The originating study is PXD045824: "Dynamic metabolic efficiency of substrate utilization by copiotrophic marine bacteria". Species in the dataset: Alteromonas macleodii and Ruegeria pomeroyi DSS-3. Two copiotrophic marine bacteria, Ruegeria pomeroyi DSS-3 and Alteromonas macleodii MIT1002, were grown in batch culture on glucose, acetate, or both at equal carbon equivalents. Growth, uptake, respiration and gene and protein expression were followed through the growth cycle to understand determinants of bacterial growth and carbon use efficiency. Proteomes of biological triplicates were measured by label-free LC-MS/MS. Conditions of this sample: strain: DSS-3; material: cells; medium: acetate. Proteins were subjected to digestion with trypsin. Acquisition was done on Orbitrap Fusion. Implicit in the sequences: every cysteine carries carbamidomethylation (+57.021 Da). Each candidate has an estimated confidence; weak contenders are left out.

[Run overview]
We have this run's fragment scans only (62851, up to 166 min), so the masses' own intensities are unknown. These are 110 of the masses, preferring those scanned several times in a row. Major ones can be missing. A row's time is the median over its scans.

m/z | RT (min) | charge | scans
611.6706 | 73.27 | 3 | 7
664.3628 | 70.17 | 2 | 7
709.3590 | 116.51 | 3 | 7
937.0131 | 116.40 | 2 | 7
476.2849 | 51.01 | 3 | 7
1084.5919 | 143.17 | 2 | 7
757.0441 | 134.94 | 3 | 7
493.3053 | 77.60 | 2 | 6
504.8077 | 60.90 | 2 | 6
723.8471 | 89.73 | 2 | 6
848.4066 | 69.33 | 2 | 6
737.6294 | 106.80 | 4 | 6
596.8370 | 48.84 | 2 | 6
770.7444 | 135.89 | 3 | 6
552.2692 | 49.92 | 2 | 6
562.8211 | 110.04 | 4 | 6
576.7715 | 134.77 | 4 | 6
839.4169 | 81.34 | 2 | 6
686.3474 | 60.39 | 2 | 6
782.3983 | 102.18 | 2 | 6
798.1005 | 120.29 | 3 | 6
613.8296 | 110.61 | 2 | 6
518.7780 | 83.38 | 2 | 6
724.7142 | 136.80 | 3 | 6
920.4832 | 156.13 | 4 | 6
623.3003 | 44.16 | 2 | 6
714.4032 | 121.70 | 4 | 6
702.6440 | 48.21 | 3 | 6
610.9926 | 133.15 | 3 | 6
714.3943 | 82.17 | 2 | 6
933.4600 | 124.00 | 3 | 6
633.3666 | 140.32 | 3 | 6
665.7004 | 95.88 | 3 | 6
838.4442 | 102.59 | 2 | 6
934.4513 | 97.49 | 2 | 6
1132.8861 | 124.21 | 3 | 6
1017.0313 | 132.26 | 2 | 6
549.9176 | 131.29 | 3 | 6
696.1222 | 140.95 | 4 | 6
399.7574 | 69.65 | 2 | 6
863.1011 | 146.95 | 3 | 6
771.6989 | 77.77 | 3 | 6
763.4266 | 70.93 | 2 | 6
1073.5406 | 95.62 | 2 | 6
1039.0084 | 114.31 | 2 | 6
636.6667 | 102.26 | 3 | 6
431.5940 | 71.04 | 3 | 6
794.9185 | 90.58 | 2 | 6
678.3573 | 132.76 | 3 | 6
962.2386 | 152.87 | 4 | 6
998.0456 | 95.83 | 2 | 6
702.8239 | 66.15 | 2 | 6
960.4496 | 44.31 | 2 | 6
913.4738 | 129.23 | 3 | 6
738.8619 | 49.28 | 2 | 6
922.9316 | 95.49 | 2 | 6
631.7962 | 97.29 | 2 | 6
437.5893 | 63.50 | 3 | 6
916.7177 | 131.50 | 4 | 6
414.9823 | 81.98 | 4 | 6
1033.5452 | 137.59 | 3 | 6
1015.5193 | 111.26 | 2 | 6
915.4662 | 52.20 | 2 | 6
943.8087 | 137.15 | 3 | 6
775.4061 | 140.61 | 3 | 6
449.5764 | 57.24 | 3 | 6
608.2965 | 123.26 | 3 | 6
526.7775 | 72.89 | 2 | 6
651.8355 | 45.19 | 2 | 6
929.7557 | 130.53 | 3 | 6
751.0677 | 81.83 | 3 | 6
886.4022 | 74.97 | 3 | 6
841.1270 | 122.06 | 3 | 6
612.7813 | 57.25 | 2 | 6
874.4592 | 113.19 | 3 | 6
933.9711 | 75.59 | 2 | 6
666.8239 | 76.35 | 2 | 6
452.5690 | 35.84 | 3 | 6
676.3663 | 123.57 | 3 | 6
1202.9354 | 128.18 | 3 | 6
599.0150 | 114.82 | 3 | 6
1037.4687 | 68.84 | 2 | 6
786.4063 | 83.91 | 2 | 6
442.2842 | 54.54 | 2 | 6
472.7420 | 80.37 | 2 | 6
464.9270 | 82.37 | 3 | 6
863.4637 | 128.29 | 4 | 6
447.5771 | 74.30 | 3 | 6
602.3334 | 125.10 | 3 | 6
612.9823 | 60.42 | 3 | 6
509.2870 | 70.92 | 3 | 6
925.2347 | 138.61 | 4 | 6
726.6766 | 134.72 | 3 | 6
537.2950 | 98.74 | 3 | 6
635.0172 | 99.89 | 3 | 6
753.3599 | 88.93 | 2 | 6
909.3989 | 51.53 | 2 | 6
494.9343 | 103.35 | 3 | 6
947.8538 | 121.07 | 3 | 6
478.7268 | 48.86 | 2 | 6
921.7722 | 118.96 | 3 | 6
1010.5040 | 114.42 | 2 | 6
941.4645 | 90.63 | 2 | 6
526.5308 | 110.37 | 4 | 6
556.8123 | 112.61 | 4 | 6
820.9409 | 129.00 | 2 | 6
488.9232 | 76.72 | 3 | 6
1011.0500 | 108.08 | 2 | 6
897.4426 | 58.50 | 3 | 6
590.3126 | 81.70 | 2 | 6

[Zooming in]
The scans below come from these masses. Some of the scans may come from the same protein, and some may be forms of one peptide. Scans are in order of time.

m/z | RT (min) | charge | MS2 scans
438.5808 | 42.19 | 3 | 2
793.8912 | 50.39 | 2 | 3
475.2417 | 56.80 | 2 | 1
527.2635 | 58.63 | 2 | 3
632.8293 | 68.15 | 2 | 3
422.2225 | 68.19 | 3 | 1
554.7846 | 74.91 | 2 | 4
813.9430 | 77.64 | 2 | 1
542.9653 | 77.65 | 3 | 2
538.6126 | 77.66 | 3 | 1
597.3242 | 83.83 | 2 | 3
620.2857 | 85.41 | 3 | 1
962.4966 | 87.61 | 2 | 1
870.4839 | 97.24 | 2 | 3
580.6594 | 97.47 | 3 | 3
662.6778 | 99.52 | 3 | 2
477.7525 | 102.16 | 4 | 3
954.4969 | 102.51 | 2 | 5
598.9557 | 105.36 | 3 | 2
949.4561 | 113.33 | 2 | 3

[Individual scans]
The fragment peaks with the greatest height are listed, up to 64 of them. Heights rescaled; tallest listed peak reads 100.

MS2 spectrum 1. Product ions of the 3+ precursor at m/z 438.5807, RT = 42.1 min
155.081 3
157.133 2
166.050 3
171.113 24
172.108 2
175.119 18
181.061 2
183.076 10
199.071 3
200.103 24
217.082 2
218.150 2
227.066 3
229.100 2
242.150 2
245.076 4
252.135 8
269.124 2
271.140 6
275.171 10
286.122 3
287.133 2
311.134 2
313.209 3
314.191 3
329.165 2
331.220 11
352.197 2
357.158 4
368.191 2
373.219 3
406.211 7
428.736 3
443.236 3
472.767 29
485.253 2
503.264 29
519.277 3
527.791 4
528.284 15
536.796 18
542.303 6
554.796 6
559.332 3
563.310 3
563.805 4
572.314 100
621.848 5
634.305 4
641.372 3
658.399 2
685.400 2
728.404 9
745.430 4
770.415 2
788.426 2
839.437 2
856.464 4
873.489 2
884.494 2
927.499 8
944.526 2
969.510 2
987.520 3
Peptide matches:
#1 AVAQAQSVVERR 99%
Source protein: Beta sliding clamp (dnaN, Q5LWV3)
What each peak is: b2 (171.113) | AQ-CO internal (172.108) | y1 (175.119) | AQ internal (200.103) | b3 (242.150) | AQS-H2O internal (269.124) | AQA internal (271.140) | AQS internal (287.133) | y2-H2O (313.209) | y2-NH3 (314.191) | y2 (331.220) | b4-H2O (352.197) | y6^2 (373.219) | y7-NH3^2 (428.736) | y3-NH3 (443.236) | y8^2 (472.767) | y9-H2O^2 (527.791) | y9-NH3^2 (528.284) | y9^2 (536.796) | y4-NH3 (542.303) | y4 (559.332) | y10-H2O^2 (563.310) | y10-NH3^2 (563.805) | y10^2 (572.314) | y11^2 (621.848) | y5-NH3 (641.372) | y5 (658.399) | y6-NH3 (728.404) | y6 (745.430) | y7-NH3 (856.464) | y7 (873.489) | y8-NH3 (927.499) | y8 (944.526)

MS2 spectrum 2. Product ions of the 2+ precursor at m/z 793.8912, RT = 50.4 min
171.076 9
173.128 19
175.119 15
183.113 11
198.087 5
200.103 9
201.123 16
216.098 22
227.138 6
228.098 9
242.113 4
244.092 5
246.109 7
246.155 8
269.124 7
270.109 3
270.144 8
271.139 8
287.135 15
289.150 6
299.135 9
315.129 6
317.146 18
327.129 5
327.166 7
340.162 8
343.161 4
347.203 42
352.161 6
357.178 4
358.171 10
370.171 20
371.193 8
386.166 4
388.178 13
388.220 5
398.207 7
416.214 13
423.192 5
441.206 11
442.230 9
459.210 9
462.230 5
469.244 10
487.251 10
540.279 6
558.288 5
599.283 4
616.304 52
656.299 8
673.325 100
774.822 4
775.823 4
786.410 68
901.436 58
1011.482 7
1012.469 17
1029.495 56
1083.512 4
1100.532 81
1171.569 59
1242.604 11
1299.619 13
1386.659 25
Peptide matches:
#1 VTSGAAAQDLGPGDTAR 99%
Source protein: DNA binding protein, putative (SPO0141, Q5LWU4)
What each peak is: a2 (173.128) | y1 (175.119) | b2-H2O (183.113) | SGA-H2O internal (198.087) | AQ internal (200.103) | b2 (201.123) | SGA internal (216.098) | TSG-H2O internal (228.098) | QD internal (244.092) | TSG internal (246.109) | y2 (246.155) | PGD internal (270.109) | b3-H2O (270.144) | AAQ internal (271.139) | SGAA internal (287.135) | AQD internal (315.129) | TSGA internal (317.146) | GPGD internal (327.129) | b4-H2O (327.166) | y3 (347.203) | QDL internal (357.178) | AAQD internal (386.166) | a5 (388.220) | b5-H2O (398.207) | b5 (416.214) | y4 (462.230) | b6-H2O (469.244) | b6 (487.251) | b7-H2O (540.279) | b7 (558.288) | y6-NH3 (599.283) | y6 (616.304) | y7-NH3 (656.299) | y7 (673.325) | y8 (786.410) | y9 (901.436) | y10-H2O (1011.482) | y10-NH3 (1012.469) | y10 (1029.495) | y11-NH3 (1083.512) | y11 (1100.532) | y12 (1171.569) | y13 (1242.604) | y14 (1299.619) | y15 (1386.659)

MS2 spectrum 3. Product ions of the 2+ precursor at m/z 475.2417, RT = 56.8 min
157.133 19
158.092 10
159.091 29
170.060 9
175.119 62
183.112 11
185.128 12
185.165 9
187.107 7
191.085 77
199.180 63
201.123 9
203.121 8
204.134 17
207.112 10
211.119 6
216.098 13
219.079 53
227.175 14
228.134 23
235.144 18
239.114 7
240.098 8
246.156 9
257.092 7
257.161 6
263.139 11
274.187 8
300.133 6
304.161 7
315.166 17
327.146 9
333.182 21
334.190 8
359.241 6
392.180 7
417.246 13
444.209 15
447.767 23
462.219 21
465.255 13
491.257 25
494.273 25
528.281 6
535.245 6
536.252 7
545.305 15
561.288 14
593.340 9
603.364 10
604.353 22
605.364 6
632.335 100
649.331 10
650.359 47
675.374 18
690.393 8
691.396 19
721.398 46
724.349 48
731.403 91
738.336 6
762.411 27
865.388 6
Peptide matches:
#1 SMVSQIER 99%
Source protein: DNA binding protein, putative (SPO0141, Q5LWU4)
What each peak is: y1-NH3 (158.092) | y1 (175.119) | a2 (191.085) | b2 (219.079) | y2 (304.161) | VSQ internal (315.166) | y3 (417.246) | y4-NH3 (528.281) | y4 (545.305) | y5 (632.335) | y6 (731.403)
Looks chimeric with: AGVAGVGYVR (2+, m/z 474.77): b3 (228.134) | y2 (274.187) | y4 (494.273) | y5 (593.340) | y6 (650.359) | y7 (721.398)

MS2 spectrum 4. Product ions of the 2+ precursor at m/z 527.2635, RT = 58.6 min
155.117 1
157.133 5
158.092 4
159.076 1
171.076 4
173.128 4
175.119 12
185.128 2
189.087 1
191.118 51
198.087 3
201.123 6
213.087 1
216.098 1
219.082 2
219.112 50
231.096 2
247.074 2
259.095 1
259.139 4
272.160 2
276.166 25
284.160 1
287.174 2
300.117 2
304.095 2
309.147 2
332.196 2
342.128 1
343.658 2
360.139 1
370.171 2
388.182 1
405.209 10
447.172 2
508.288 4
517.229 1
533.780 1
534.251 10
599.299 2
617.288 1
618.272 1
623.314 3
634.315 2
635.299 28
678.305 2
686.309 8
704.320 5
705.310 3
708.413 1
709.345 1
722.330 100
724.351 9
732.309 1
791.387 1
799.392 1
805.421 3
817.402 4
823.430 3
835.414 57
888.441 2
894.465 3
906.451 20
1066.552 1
Peptide matches:
#1 FAISTEETR 99%
Source protein: Beta sliding clamp (dnaN, Q5LWV3)
What each peak is: AI-CO internal (157.133) | y1-NH3 (158.092) | ST-H2O internal (171.076) | IS-CO internal (173.128) | y1 (175.119) | AI internal (185.128) | ST internal (189.087) | a2 (191.118) | IS internal (201.123) | TE-H2O internal (213.087) | b2 (219.112) | TE internal (231.096) | y2-NH3 (259.139) | AIS internal (272.160) | y2 (276.166) | y5-H2O^2 (309.147) | b3 (332.196) | TEE-H2O internal (342.128) | TEE internal (360.139) | y3-NH3 (388.182) | y3 (405.209) | STEE internal (447.172) | y4-NH3 (517.229) | y4 (534.251) | y5-H2O (617.288) | y5-NH3 (618.272) | y5 (635.299) | y6-H2O (704.320) | y6-NH3 (705.310) | y6 (722.330) | y7-H2O (817.402) | y7 (835.414) | y8-H2O (888.441) | y8 (906.451)

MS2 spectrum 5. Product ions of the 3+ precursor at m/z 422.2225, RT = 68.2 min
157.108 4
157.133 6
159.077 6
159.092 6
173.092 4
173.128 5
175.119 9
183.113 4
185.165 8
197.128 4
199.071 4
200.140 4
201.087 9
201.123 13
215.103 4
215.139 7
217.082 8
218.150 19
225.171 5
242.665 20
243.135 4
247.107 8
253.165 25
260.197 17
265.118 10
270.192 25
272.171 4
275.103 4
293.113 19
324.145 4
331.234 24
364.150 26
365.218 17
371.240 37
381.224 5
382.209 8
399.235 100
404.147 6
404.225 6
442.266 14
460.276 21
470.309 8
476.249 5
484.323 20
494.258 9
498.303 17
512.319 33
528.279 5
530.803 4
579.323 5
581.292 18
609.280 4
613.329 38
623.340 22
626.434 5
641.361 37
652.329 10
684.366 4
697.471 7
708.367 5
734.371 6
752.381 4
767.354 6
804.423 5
Peptide matches:
#1 RLEVDASEFAK 99%
Source protein: Beta sliding clamp (dnaN, Q5LWV3)
What each peak is: AS internal (159.077) | y3^2 (183.113) | SE-H2O internal (199.071) | y2-H2O (200.140) | y2-NH3 (201.123) | VD internal (215.103) | LE-CO internal (215.139) | SE internal (217.082) | y2 (218.150) | LE internal (243.135) | b2-NH3 (253.165) | b2 (270.192) | SEF internal (364.150) | y3 (365.218) | a3 (371.240) | b3-H2O (381.224) | b3-NH3 (382.209) | b3 (399.235) | a4 (470.309) | y4-H2O (476.249) | y4 (494.258) | b4 (498.303) | y5 (581.292) | b5 (613.329) | y6 (652.329) | b6 (684.366) | y7 (767.354)
Looks chimeric with: LRELEYEALK (3+, m/z 421.90): y2 (260.197) | y3 (331.234) | y4 (460.276) | b4 (512.319) | y5 (623.340) | b5 (641.361) | y6 (752.381) | b6 (804.423)

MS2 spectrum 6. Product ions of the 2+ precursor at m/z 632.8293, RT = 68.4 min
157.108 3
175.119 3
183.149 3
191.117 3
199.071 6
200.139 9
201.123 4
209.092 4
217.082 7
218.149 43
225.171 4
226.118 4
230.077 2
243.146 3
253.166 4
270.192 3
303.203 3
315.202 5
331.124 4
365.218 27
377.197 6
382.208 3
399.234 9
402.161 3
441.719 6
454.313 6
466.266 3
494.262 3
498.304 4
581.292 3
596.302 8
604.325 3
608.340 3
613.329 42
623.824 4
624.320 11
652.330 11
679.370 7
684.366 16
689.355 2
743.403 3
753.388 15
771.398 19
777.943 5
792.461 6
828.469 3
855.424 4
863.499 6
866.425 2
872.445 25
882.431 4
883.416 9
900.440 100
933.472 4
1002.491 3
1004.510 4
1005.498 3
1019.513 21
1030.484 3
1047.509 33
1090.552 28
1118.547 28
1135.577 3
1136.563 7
The same neutral mass as scan 5, in a different charge state and at about the same time. Shared peaks include that scan's b4, b5, b6, y2, y3, y4, y5 and y6.
Peptide matches:
#1 RLEVDASEFAK 99%
Source protein: Beta sliding clamp (dnaN, Q5LWV3)
What each peak is: SE-H2O internal (199.071) | y2-H2O (200.139) | y2-NH3 (201.123) | SE internal (217.082) | y2 (218.149) | b2-NH3 (253.166) | b2 (270.192) | y3 (365.218) | b7-H2O^2 (377.197) | b3-NH3 (382.208) | b3 (399.234) | b8-H2O^2 (441.719) | y4 (494.262) | b4 (498.304) | y5 (581.292) | b5-NH3 (596.302) | b5 (613.329) | p-H2O^2 (623.824) | p-NH3^2 (624.320) | y6 (652.330) | b6 (684.366) | a7 (743.403) | b7-H2O (753.388) | b7 (771.398) | y8 (866.425) | a8 (872.445) | b8-H2O (882.431) | b8-NH3 (883.416) | b8 (900.440) | a9 (1019.513) | b9-NH3 (1030.484) | b9 (1047.509) | a10 (1090.552) | b10 (1118.547)

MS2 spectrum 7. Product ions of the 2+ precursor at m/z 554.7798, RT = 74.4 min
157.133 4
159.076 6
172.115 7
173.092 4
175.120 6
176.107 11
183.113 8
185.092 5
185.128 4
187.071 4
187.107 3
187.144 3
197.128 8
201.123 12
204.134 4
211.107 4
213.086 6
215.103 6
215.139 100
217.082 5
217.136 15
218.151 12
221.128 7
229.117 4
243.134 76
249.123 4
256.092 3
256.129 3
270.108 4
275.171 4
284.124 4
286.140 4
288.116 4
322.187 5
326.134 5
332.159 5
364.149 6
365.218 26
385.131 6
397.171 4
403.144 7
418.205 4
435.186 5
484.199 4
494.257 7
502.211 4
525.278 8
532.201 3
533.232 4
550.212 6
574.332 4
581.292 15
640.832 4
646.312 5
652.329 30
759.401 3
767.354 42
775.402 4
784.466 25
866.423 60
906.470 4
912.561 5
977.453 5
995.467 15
Against scan 6, the neutral mass is about 156.10 Da lighter. Shared peaks include that scan's y2, y3, y4, y5, y6 and y8. Shifted by that mass: scan 6's b3 to 243.134 (b2 here).
Peptide matches:
#1 LEVDASEFAK 99%
Source protein: Beta sliding clamp (dnaN, Q5LWV3)
What each peak is: AS internal (159.076) | DA internal (187.071) | VD-CO internal (187.107) | y2-NH3 (201.123) | EV-H2O internal (211.107) | VD internal (215.103) | a2 (215.139) | SE internal (217.082) | y2 (218.151) | EV internal (229.117) | b2 (243.134) | ASE-H2O internal (270.108) | VDA internal (286.140) | ASE internal (288.116) | SEF internal (364.149) | y3 (365.218) | DASE internal (403.144) | ASEF internal (435.186) | y4 (494.257) | y5 (581.292) | y6 (652.329) | y7 (767.354) | y8 (866.423) | y9-H2O (977.453) | y9 (995.467)
Looks chimeric with: TTFLIDGEGR (2+, m/z 554.78): y1 (175.120) | y4 (418.205) | y5 (533.232) | y6 (646.312) | y7 (759.401) | y8 (906.470)

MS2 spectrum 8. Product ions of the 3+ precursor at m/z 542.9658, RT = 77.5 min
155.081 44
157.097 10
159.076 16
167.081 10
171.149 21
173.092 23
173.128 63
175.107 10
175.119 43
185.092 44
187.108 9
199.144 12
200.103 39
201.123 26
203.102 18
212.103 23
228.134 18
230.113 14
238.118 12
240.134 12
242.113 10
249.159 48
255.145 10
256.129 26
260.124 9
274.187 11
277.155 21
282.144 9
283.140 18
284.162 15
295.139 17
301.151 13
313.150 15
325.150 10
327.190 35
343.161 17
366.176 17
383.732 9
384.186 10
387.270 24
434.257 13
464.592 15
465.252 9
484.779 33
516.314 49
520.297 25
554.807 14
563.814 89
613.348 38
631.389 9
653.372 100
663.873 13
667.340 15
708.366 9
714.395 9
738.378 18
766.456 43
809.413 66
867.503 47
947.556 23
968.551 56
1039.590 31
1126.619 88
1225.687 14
Peptide matches:
#1 AGATTVSATTLHEIVR 99%
Source protein: Beta sliding clamp (dnaN, Q5LWV3)
What each peak is: AT-H2O internal (155.081) | SA internal (159.076) | AT internal (173.092) | TV-CO internal (173.128) | TT-CO internal (175.107) | y1 (175.119) | TT-H2O internal (185.092) | VS internal (187.108) | b3 (200.103) | TV internal (201.123) | TT internal (203.102) | GAT-H2O internal (212.103) | GAT internal (230.113) | SAT-H2O internal (242.113) | SAT internal (260.124) | y2 (274.187) | b4-H2O (283.140) | b4 (301.151) | y5^2 (327.190) | y6^2 (383.732) | b5-H2O (384.186) | y3 (387.270) | y7^2 (434.257) | y8^2 (484.779) | y4 (516.314) | y9^2 (520.297) | y10-H2O^2 (554.807) | y10^2 (563.814) | y11^2 (613.348) | y5 (653.372) | y12^2 (663.873) | y13^2 (714.395) | y6 (766.456) | y7 (867.503) | y8 (968.551) | y9 (1039.590) | y10 (1126.619) | y11 (1225.687)

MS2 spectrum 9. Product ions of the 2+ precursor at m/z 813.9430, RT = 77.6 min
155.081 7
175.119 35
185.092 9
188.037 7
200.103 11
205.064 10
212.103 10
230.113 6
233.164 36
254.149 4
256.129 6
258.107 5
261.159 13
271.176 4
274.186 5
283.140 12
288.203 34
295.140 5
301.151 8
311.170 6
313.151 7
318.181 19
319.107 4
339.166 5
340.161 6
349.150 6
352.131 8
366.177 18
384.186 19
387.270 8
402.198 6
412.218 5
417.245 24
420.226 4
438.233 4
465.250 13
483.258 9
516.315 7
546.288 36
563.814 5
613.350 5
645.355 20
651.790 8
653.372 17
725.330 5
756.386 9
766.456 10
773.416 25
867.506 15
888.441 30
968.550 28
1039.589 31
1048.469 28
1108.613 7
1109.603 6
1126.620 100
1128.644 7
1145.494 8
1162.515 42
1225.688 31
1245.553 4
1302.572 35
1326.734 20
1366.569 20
Same neutral mass as scan 8, in a different charge state and at about the same time. The peaks in common include that scan's y6, y7, y8, y9, y10, y10^2, y11 and y11^2.
Peptide matches:
#1 AGATTVSATTLHEIVR 99%
Source protein: Beta sliding clamp (dnaN, Q5LWV3)
What each peak is: y1 (175.119) | b3 (200.103) | GAT-H2O internal (212.103) | GAT internal (230.113) | y2 (274.186) | b4-H2O (283.140) | b4 (301.151) | b5-H2O (384.186) | y3 (387.270) | b5 (402.198) | b6-H2O (483.258) | y4 (516.315) | y10^2 (563.814) | y11^2 (613.350) | y5 (653.372) | y6 (766.456) | y7 (867.506) | y8 (968.550) | y9 (1039.589) | y10-H2O (1108.613) | y10-NH3 (1109.603) | y10 (1126.620) | y11 (1225.688) | y12 (1326.734)

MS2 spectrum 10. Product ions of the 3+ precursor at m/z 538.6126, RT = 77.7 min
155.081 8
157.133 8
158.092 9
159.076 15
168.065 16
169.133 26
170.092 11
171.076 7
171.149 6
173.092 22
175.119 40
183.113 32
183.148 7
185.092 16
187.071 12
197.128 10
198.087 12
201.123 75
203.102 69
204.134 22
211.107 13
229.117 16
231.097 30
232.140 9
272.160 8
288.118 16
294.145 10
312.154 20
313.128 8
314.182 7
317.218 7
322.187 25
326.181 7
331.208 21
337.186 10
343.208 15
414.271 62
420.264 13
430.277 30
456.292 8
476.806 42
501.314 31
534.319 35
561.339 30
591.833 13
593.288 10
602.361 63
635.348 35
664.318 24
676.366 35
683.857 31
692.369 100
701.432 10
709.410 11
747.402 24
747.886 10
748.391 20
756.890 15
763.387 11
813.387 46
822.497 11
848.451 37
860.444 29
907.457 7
Peptide matches:
#1 TENSDDILNRLPAR 99%
Source protein: DNA binding protein, putative (SPO0141, Q5LWU4)
What each peak is: y1-NH3 (158.092) | y1 (175.119) | a2 (203.102) | b2 (231.097) | y3-NH3 (326.181) | y3 (343.208) | y7^2 (420.264) | y4 (456.292) | y8^2 (476.806) | y9^2 (534.319) | y10^2 (591.833) | y11^2 (635.348) | y12-NH3^2 (683.857) | y12^2 (692.369) | y6-NH3 (709.410) | y13-H2O^2 (747.886) | y13^2 (756.890) | y7-NH3 (822.497)
Looks chimeric with: LAHVDYGGPVTAVVGR (3+, m/z 537.63): y2 (232.140) | b3 (322.187) | y3 (331.208) | y4 (430.277) | y5 (501.314) | y6 (602.361) | y7 (701.432) | b8 (813.387)

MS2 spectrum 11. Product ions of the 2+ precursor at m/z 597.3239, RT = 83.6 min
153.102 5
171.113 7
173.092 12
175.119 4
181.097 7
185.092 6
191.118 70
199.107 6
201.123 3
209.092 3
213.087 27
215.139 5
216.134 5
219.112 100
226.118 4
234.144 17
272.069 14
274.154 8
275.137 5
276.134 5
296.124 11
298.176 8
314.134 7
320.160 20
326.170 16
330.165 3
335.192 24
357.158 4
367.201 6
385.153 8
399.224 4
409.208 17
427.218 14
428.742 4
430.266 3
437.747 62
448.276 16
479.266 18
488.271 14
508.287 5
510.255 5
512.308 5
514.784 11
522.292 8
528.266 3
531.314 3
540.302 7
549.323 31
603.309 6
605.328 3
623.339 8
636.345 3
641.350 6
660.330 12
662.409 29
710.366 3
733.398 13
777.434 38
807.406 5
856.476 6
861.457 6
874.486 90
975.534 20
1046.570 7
Peptide matches:
#1 FATPDITLTSK 99%
Source protein: Beta sliding clamp (dnaN, Q5LWV3)
What each peak is: TP-CO internal (171.113) | AT internal (173.092) | TP-H2O internal (181.097) | PD-CO internal (185.092) | a2 (191.118) | TP internal (199.107) | PD internal (213.087) | IT internal (215.139) | y2-H2O (216.134) | b2 (219.112) | y2 (234.144) | TPD-H2O internal (296.124) | TPD internal (314.134) | b3 (320.160) | PDI internal (326.170) | DIT internal (330.165) | y3 (335.192) | TPDI internal (427.218) | y8-H2O^2 (428.742) | y4-H2O (430.266) | y8^2 (437.747) | y4 (448.276) | y9-H2O^2 (479.266) | y9^2 (488.271) | y10-H2O^2 (514.784) | y5-H2O (531.314) | PDITL internal (540.302) | y5 (549.323) | PDITLT internal (641.350) | y6 (662.409) | y7 (777.434) | y8-H2O (856.476) | y8 (874.486) | y9 (975.534) | y10 (1046.570)
Looks chimeric with: EFKVEANIGAPQVAYR (3+, m/z 597.98): y1 (175.119) | y4 (508.287) | y5 (636.345) | y6 (733.398) | y8 (861.457)

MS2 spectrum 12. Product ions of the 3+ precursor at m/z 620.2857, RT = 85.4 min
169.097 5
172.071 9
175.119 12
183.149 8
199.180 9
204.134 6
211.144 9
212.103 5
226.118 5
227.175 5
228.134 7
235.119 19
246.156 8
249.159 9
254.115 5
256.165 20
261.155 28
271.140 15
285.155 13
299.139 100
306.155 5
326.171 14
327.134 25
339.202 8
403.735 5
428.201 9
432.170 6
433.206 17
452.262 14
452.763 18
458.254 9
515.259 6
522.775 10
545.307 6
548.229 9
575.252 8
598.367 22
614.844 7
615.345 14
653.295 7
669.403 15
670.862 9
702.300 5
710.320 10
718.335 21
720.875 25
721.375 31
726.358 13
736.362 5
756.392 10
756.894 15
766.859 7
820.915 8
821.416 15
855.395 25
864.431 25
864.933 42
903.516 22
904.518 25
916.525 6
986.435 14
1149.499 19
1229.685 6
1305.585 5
Peptide matches:
#1 YYLNGVYMHVADGDGGK 99%
Source protein: Beta sliding clamp (dnaN, Q5LWV3)
What each peak is: y2 (204.134) | y3 (261.155) | NGV internal (271.140) | LNG internal (285.155) | a2 (299.139) | b2 (327.134) | y9^2 (428.201) | YMH internal (432.170) | y5 (433.206) | y6 (548.229) | y11^2 (575.252) | y13^2 (653.295) | y14^2 (710.320) | y8 (718.335) | y15^2 (766.859) | y9 (855.395) | y10 (986.435) | y11 (1149.499) | y13 (1305.585)

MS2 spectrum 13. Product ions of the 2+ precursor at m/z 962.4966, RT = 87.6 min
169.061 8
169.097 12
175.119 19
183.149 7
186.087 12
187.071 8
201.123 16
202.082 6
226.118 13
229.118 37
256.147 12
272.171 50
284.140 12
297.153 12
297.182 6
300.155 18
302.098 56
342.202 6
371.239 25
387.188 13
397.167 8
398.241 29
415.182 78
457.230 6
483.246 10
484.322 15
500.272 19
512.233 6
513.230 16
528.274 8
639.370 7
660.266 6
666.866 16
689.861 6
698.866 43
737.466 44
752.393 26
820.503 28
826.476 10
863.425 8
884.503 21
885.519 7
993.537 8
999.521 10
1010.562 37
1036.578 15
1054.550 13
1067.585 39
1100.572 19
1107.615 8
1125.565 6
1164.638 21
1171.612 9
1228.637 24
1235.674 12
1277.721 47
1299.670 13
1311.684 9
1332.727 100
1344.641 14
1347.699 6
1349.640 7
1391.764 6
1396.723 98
Peptide matches:
#1 IDADLPAGATDM(ox)PGVIVPR 99%
Source protein: Beta sliding clamp (dnaN, Q5LWV3)
What each peak is: PA internal (169.097) | y1 (175.119) | DA internal (187.071) | a2 (201.123) | PAG internal (226.118) | b2 (229.118) | y2 (272.171) | PAGA internal (297.153) | b3 (300.155) | DAD internal (302.098) | y3 (371.239) | a4 (387.188) | b4-H2O (397.167) | b4 (415.182) | y4 (484.322) | y9^2 (500.272) | PAGATD internal (513.230) | y14-CH4SO^2 (666.866) | y14-H2O^2 (689.861) | y14^2 (698.866) | y7 (737.466) | y8-CH4SO (820.503) | y8 (884.503) | y9 (999.521) | y10-CH4SO (1036.578) | y10 (1100.572) | y11-CH4SO (1107.615) | y12-CH4SO (1164.638) | y11 (1171.612) | y12 (1228.637) | y13-CH4SO (1235.674) | y13 (1299.670) | y14-CH4SO (1332.727) | y14 (1396.723)

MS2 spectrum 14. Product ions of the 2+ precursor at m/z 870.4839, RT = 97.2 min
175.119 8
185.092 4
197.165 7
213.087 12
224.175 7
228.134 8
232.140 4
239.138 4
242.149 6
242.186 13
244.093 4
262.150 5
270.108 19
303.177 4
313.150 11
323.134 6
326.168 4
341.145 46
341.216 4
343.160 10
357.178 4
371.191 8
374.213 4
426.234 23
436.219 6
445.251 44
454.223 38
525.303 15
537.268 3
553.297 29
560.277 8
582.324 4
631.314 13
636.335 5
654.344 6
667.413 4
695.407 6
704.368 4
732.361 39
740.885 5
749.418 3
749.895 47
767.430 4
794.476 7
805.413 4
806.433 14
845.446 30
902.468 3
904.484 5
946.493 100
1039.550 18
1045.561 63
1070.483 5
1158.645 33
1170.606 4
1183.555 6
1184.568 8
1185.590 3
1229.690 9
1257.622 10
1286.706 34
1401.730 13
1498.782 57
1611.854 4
Peptide matches:
#1 KLPDGALVTLTADAAAGR 99%
Source protein: Beta sliding clamp (dnaN, Q5LWV3)
What each peak is: y1 (175.119) | PD-CO internal (185.092) | PD internal (213.087) | b2-H2O (224.175) | y2 (232.140) | GAL internal (242.149) | b2 (242.186) | DGA internal (244.093) | PDG internal (270.108) | y3 (303.177) | LPD internal (326.168) | PDGA internal (341.145) | GALV internal (341.216) | DGAL internal (357.178) | y4 (374.213) | y5 (445.251) | PDGALV internal (553.297) | y6 (560.277) | b6 (582.324) | y7 (631.314) | a7 (667.413) | b7 (695.407) | y8 (732.361) | y16-H2O^2 (740.885) | y16^2 (749.895) | b8 (794.476) | y17^2 (806.433) | y9 (845.446) | y10 (946.493) | y11 (1045.561) | y12 (1158.645) | y13 (1229.690) | y14 (1286.706) | y15 (1401.730) | y16 (1498.782) | y17 (1611.854)

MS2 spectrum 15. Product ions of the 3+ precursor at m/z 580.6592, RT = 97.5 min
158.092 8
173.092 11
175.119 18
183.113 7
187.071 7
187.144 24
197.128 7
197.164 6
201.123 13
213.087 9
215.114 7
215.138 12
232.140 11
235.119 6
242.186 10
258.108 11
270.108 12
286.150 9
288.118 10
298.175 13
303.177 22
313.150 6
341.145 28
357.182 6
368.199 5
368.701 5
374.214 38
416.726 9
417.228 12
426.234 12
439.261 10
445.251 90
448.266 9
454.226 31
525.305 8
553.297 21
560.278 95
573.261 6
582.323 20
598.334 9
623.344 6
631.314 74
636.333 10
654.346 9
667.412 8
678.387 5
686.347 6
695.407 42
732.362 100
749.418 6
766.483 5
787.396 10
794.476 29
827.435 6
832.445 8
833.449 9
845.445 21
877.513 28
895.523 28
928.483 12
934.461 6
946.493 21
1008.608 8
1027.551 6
The same neutral mass as scan 14, at another charge and at about the same time. The peaks in common include scan 14's y3, y4, y5, y6, y7, y8, y9 and y10.
Peptide matches:
#1 KLPDGALVTLTADAAAGR 99%
Source protein: Beta sliding clamp (dnaN, Q5LWV3)
What each peak is: y1-NH3 (158.092) | TA internal (173.092) | y1 (175.119) | VT-H2O internal (183.113) | AD internal (187.071) | TL-CO internal (187.144) | TL-H2O internal (197.128) | VT internal (201.123) | PD internal (213.087) | y2-NH3 (215.114) | TL internal (215.138) | y2 (232.140) | b2 (242.186) | ADA internal (258.108) | PDG internal (270.108) | y3-NH3 (286.150) | TAD internal (288.118) | y3 (303.177) | PDGA internal (341.145) | y4 (374.214) | b9-H2O^2 (439.261) | y5 (445.251) | b9^2 (448.266) | PDGAL internal (454.226) | PDGALV internal (553.297) | y6 (560.278) | b6 (582.323) | y7 (631.314) | a7 (667.412) | b7-NH3 (678.387) | b7 (695.407) | y8 (732.362) | a8 (766.483) | b8 (794.476) | y9-H2O (827.435) | y9 (845.445) | b9-H2O (877.513) | b9 (895.523) | y10-H2O (928.483) | y10 (946.493) | b10 (1008.608) | y11-H2O (1027.551)

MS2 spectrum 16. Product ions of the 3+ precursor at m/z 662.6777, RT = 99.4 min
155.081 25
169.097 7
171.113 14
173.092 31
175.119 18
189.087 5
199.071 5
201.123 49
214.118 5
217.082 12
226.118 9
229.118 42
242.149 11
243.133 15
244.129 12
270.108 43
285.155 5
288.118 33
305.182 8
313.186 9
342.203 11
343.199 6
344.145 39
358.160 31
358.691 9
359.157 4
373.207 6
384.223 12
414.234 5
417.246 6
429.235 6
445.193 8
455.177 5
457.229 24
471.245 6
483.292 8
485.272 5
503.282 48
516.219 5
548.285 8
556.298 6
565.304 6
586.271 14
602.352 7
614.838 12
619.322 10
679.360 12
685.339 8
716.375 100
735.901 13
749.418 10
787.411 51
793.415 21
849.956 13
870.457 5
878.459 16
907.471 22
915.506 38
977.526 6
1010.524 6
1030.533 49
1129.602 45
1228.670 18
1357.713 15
Peptide matches:
#1 ATDLDIEVVDKAPAMIER 99%
Source protein: Beta sliding clamp (dnaN, Q5LWV3)
What each peak is: b2-H2O (155.081) | AP internal (169.097) | b2 (173.092) | y1 (175.119) | TD-CO internal (189.087) | TD-H2O internal (199.071) | DL-CO internal (201.123) | TD internal (217.082) | DL internal (229.118) | IE internal (243.133) | DK internal (244.129) | b3-H2O (270.108) | b3 (288.118) | LDI internal (342.203) | VDK internal (343.199) | DLD internal (344.145) | DIE internal (358.160) | y6^2 (358.691) | VDKA internal (414.234) | y3 (417.246) | TDLD internal (445.193) | DLDI internal (457.229) | LDIE internal (471.245) | y4 (548.285) | y10-H2O^2 (556.298) | y10^2 (565.304) | y11^2 (614.838) | y5 (619.322) | y12^2 (679.360) | y6 (716.375) | y13^2 (735.901) | y7 (787.411) | y14^2 (793.415) | y15^2 (849.956) | y16^2 (907.471) | y8 (915.506) | y9 (1030.533) | y10 (1129.602) | y11 (1228.670) | y12 (1357.713)
Looks chimeric with: AVAAAVLGDGNAVEFVPTTGK (3+, m/z 663.02): b2 (171.113) | b3 (242.149) | y3 (305.182) | b4 (313.186) | b5 (384.223) | b6 (483.292) | y5 (503.282) | y6 (602.352) | y7 (749.418) | y8 (878.459) | y9 (977.526) | b12 (1010.524)

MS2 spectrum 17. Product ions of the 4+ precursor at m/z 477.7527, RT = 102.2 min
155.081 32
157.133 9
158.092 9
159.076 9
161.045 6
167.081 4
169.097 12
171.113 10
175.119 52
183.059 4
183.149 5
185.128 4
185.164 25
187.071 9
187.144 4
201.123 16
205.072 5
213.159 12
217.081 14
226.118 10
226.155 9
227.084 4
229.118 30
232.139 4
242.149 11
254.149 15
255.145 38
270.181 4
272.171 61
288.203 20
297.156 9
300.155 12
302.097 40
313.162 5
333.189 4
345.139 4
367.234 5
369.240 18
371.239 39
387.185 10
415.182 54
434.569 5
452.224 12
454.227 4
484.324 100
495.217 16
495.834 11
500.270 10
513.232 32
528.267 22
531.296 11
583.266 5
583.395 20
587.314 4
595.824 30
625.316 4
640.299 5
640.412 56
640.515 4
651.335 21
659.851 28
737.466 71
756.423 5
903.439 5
Compared with scan 13, this peptide measures about 16.00 Da lighter. The peaks in common include that scan's b2, b3, b4, y1, y2, y3, y4 and y7.
Peptide matches:
#1 IDADLPAGATDMPGVIVPR 99%
Source protein: Beta sliding clamp (dnaN, Q5LWV3)
What each peak is: PG internal (155.081) | y1-NH3 (158.092) | DA-CO internal (159.076) | PA internal (169.097) | y1 (175.119) | VI-CO internal (185.164) | DA internal (187.071) | a2 (201.123) | VI internal (213.159) | TD internal (217.081) | PAG internal (226.118) | b2 (229.118) | PGV internal (254.149) | y2-NH3 (255.145) | GVI internal (270.181) | y2 (272.171) | PAGA internal (297.156) | b3 (300.155) | DAD internal (302.097) | GATD internal (345.139) | PGVI internal (367.234) | y7^2 (369.240) | y3 (371.239) | a4 (387.185) | b4 (415.182) | y4 (484.324) | a5 (500.270) | PAGATD internal (513.232) | b5 (528.267) | y5 (583.395) | b6 (625.316) | y6 (640.412) | y7 (737.466)

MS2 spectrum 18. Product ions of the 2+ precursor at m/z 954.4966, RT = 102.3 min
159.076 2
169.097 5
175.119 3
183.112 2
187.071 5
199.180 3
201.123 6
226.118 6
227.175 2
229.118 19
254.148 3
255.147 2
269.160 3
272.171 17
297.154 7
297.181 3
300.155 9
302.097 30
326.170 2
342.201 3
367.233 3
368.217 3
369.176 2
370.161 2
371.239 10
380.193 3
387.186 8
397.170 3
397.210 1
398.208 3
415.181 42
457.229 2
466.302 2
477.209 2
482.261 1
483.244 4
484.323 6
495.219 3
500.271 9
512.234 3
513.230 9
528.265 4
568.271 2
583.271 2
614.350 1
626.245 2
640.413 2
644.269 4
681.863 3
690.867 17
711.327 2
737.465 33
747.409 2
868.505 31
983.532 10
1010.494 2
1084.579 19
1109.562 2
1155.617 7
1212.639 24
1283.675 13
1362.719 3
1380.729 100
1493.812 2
Same neutral mass as scan 17, in a different charge state and at about the same time. Recurring here: scan 17's b4, b5, y1, y2, y3, y4, y6 and y7.
Peptide matches:
#1 IDADLPAGATDMPGVIVPR 99%
Source protein: Beta sliding clamp (dnaN, Q5LWV3)
What each peak is: DA-CO internal (159.076) | PA internal (169.097) | y1 (175.119) | DA internal (187.071) | a2 (201.123) | PAG internal (226.118) | b2 (229.118) | PGV internal (254.148) | y2-NH3 (255.147) | y2 (272.171) | PAGA internal (297.154) | b3 (300.155) | DAD internal (302.097) | DLP internal (326.170) | PGVI internal (367.233) | y3 (371.239) | a4 (387.186) | b4-H2O (397.170) | ADLP internal (397.210) | b4 (415.181) | PGVIV internal (466.302) | y4 (484.323) | a5 (500.271) | PAGATD internal (513.230) | b5 (528.265) | y6 (640.413) | y14-H2O^2 (681.863) | y14^2 (690.867) | y7 (737.465) | y15^2 (747.409) | y8 (868.505) | y9 (983.532) | y10 (1084.579) | y11 (1155.617) | y12 (1212.639) | y13 (1283.675) | y14-H2O (1362.719) | y14 (1380.729) | y15 (1493.812)

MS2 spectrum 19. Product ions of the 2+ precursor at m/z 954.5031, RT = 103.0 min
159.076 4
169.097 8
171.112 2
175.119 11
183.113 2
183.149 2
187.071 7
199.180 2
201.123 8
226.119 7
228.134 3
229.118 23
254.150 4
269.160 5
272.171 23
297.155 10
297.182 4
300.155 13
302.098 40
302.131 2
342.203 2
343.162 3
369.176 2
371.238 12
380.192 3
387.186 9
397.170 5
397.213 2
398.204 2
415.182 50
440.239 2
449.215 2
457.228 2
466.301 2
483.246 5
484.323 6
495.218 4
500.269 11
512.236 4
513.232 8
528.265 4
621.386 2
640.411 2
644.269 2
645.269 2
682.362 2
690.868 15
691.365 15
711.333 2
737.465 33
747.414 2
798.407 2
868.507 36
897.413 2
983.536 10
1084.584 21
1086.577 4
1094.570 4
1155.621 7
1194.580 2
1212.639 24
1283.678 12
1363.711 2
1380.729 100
The same neutral mass as scan 17, at another charge. The peaks in common include that scan's b4, b5, y1, y2, y3, y4, y6 and y7.
Peptide matches:
#1 IDADLPAGATDMPGVIVPR 90%
Source protein: Beta sliding clamp (dnaN, Q5LWV3)
What each peak is: DA-CO internal (159.076) | PA internal (169.097) | y1 (175.119) | DA internal (187.071) | a2 (201.123) | PAG internal (226.119) | b2 (229.118) | PGV internal (254.150) | y2 (272.171) | PAGA internal (297.155) | b3 (300.155) | DAD internal (302.098) | y3 (371.238) | a4 (387.186) | b4-H2O (397.170) | PAGAT internal (398.204) | b4 (415.182) | PGVIV internal (466.301) | y4 (484.323) | a5 (500.269) | PAGATD internal (513.232) | b5 (528.265) | y6 (640.411) | y14^2 (690.868) | y14^2 M+1 (691.365) | y7 (737.465) | y15^2 (747.414) | y8 (868.507) | y9 (983.536) | y10 (1084.584) | y11 (1155.621) | y12 (1212.639) | y13 (1283.678) | y14-NH3 (1363.711) | y14 (1380.729)

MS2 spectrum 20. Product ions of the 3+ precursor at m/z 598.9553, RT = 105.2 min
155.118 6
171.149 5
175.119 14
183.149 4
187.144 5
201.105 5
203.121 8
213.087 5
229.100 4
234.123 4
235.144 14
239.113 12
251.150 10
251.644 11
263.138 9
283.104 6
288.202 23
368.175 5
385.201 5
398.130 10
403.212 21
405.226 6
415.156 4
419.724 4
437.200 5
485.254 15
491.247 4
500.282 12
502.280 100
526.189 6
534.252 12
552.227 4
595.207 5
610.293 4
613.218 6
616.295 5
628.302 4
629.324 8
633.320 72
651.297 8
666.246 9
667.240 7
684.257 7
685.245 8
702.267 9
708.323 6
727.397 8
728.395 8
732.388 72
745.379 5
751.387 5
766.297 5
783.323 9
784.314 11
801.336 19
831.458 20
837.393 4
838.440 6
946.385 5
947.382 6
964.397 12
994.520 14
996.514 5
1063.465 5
Peptide matches:
#1 EGNDQSAVYVVMPMRV 90%
Source protein: Beta sliding clamp (dnaN, Q5LWV3)
What each peak is: MP-CO internal (201.105) | MP internal (229.100) | VY-CO internal (235.144) | y4^2 (251.644) | VY internal (263.138) | b3-H2O (283.104) | PMR internal (385.201) | b4-H2O (398.130) | y3 (405.226) | GNDQ internal (415.156) | y4-NH3 (485.254) | y4 (502.280) | b5-H2O (526.189) | b6-H2O (613.218) | y5-NH3 (616.295) | y5 (633.320) | b7-H2O (684.257) | b7-NH3 (685.245) | b7 (702.267) | y6 (732.388) | b8-H2O (783.323) | b8-NH3 (784.314) | b8 (801.336) | y7 (831.458) | b9-H2O (946.385) | b9 (964.397) | y8 (994.520) | b10 (1063.465)
Looks chimeric with: THQTAAPLAAHLGLAPLVEPDLR (4+, m/z 598.58): y1 (175.119) | b2 (239.113) | y2 (288.202) | y4 (500.282) | b6 (610.293) | y5 (629.324) | y6 (728.395)

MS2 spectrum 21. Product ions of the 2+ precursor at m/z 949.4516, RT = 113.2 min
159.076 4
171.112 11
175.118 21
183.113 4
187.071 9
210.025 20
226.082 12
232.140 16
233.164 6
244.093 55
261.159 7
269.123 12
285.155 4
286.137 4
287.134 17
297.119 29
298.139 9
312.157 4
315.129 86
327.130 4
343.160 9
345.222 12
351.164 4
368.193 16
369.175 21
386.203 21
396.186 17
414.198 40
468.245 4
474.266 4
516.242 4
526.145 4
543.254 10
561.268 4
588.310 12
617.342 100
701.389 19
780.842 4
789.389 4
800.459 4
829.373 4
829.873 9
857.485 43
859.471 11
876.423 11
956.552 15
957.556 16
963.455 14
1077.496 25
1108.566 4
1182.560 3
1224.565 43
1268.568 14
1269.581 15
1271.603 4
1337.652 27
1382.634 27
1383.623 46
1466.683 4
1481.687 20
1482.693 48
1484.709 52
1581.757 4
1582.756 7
Peptide matches:
#1 ENAVFLFNSSGDPTLMR 90%
Source protein: Beta sliding clamp (dnaN, Q5LWV3)
What each peak is: AV internal (171.112) | y1 (175.118) | b2-H2O (226.082) | FL-CO internal (233.164) | b2 (244.093) | FL internal (261.159) | NAV internal (285.155) | a3 (287.134) | b3-H2O (297.119) | b3 (315.129) | a4 (386.203) | b4-H2O (396.186) | b4 (414.198) | b5-H2O (543.254) | b5 (561.268) | y5 (617.342) | y7 (789.389) | y8 (876.423) | y9 (963.455) | y10 (1077.496) | y11 (1224.565) | y12 (1337.652) | y13 (1484.709)

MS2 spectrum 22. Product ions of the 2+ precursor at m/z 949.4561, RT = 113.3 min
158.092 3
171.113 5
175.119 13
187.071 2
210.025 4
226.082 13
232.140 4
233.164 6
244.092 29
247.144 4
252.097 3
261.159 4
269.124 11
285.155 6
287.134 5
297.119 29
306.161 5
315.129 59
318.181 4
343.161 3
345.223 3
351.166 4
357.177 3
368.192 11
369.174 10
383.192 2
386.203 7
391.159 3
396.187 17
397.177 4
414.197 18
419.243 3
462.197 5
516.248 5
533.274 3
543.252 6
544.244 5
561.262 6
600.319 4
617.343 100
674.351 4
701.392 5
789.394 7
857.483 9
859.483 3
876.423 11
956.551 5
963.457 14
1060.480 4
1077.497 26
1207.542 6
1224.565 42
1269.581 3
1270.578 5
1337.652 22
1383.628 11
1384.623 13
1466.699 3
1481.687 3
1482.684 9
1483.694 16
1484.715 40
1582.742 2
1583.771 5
Same precursor as scan 21 and at about the same time. The peaks in common include that scan's y5, y7, y8, y9, y10, y11, y12 and y13.
Peptide matches:
#1 ENAVFLFNSSGDPTLMR 99%
Source protein: Beta sliding clamp (dnaN, Q5LWV3)
What each peak is: y1-NH3 (158.092) | AV internal (171.113) | y1 (175.119) | b2-H2O (226.082) | FL-CO internal (233.164) | b2 (244.092) | VF internal (247.144) | FL internal (261.159) | NAV internal (285.155) | a3 (287.134) | b3-H2O (297.119) | y2 (306.161) | b3 (315.129) | AVF internal (318.181) | a4 (386.203) | b4-H2O (396.187) | b4 (414.197) | y3 (419.243) | a5 (533.274) | b5-H2O (543.252) | b5-NH3 (544.244) | b5 (561.262) | y5-NH3 (600.319) | y5 (617.343) | b6 (674.351) | y7 (789.394) | y8 (876.423) | y9 (963.457) | y10-NH3 (1060.480) | y10 (1077.497) | y11-NH3 (1207.542) | y11 (1224.565) | y12 (1337.652) | y13-H2O (1466.699) | y13 (1484.715) | y14 (1583.771)

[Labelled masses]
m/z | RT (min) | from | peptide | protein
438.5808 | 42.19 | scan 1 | AVAQAQSVVERR | dnaN
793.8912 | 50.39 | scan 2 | VTSGAAAQDLGPGDTAR | DNA binding protein, putative (Q5LWU4)
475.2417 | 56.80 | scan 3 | SMVSQIER | DNA binding protein, putative (Q5LWU4)
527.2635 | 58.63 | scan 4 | FAISTEETR | dnaN
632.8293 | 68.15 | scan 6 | RLEVDASEFAK | dnaN
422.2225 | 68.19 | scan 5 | RLEVDASEFAK | dnaN
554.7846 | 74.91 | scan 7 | LEVDASEFAK | dnaN
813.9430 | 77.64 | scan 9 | AGATTVSATTLHEIVR | dnaN
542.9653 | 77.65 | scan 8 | AGATTVSATTLHEIVR | dnaN
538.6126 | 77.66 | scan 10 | TENSDDILNRLPAR | DNA binding protein, putative (Q5LWU4)
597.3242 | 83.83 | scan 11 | FATPDITLTSK | dnaN
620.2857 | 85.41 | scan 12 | YYLNGVYMHVADGDGGK | dnaN
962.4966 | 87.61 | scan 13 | IDADLPAGATDM(ox)PGVIVPR | dnaN
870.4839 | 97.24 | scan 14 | KLPDGALVTLTADAAAGR | dnaN
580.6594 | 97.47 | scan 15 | KLPDGALVTLTADAAAGR | dnaN
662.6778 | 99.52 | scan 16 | ATDLDIEVVDKAPAMIER | dnaN
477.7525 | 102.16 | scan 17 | IDADLPAGATDMPGVIVPR | dnaN
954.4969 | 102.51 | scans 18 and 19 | IDADLPAGATDMPGVIVPR | dnaN
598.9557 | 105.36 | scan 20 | EGNDQSAVYVVMPMRV | dnaN
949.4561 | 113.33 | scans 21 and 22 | ENAVFLFNSSGDPTLMR | dnaN

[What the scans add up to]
- Scans 1, 4, 5, 6, 7, 8, 9, 11, 12, 13, 14, 15, 16, 17, 18, 19, 20, 21 and 22: 12 peptides of Beta sliding clamp (dnaN, Q5LWV3). These scans cover residues 13-24, 46-97, 145-170, 185-203, 231-241, 261-271 and 340-372 of its 372 residues.
- Scans 2, 3 and 10: 3 peptides of DNA binding protein, putative (SPO0141, Q5LWU4). These scans cover residues 2-15, 39-46 and 147-163 of its 189 residues.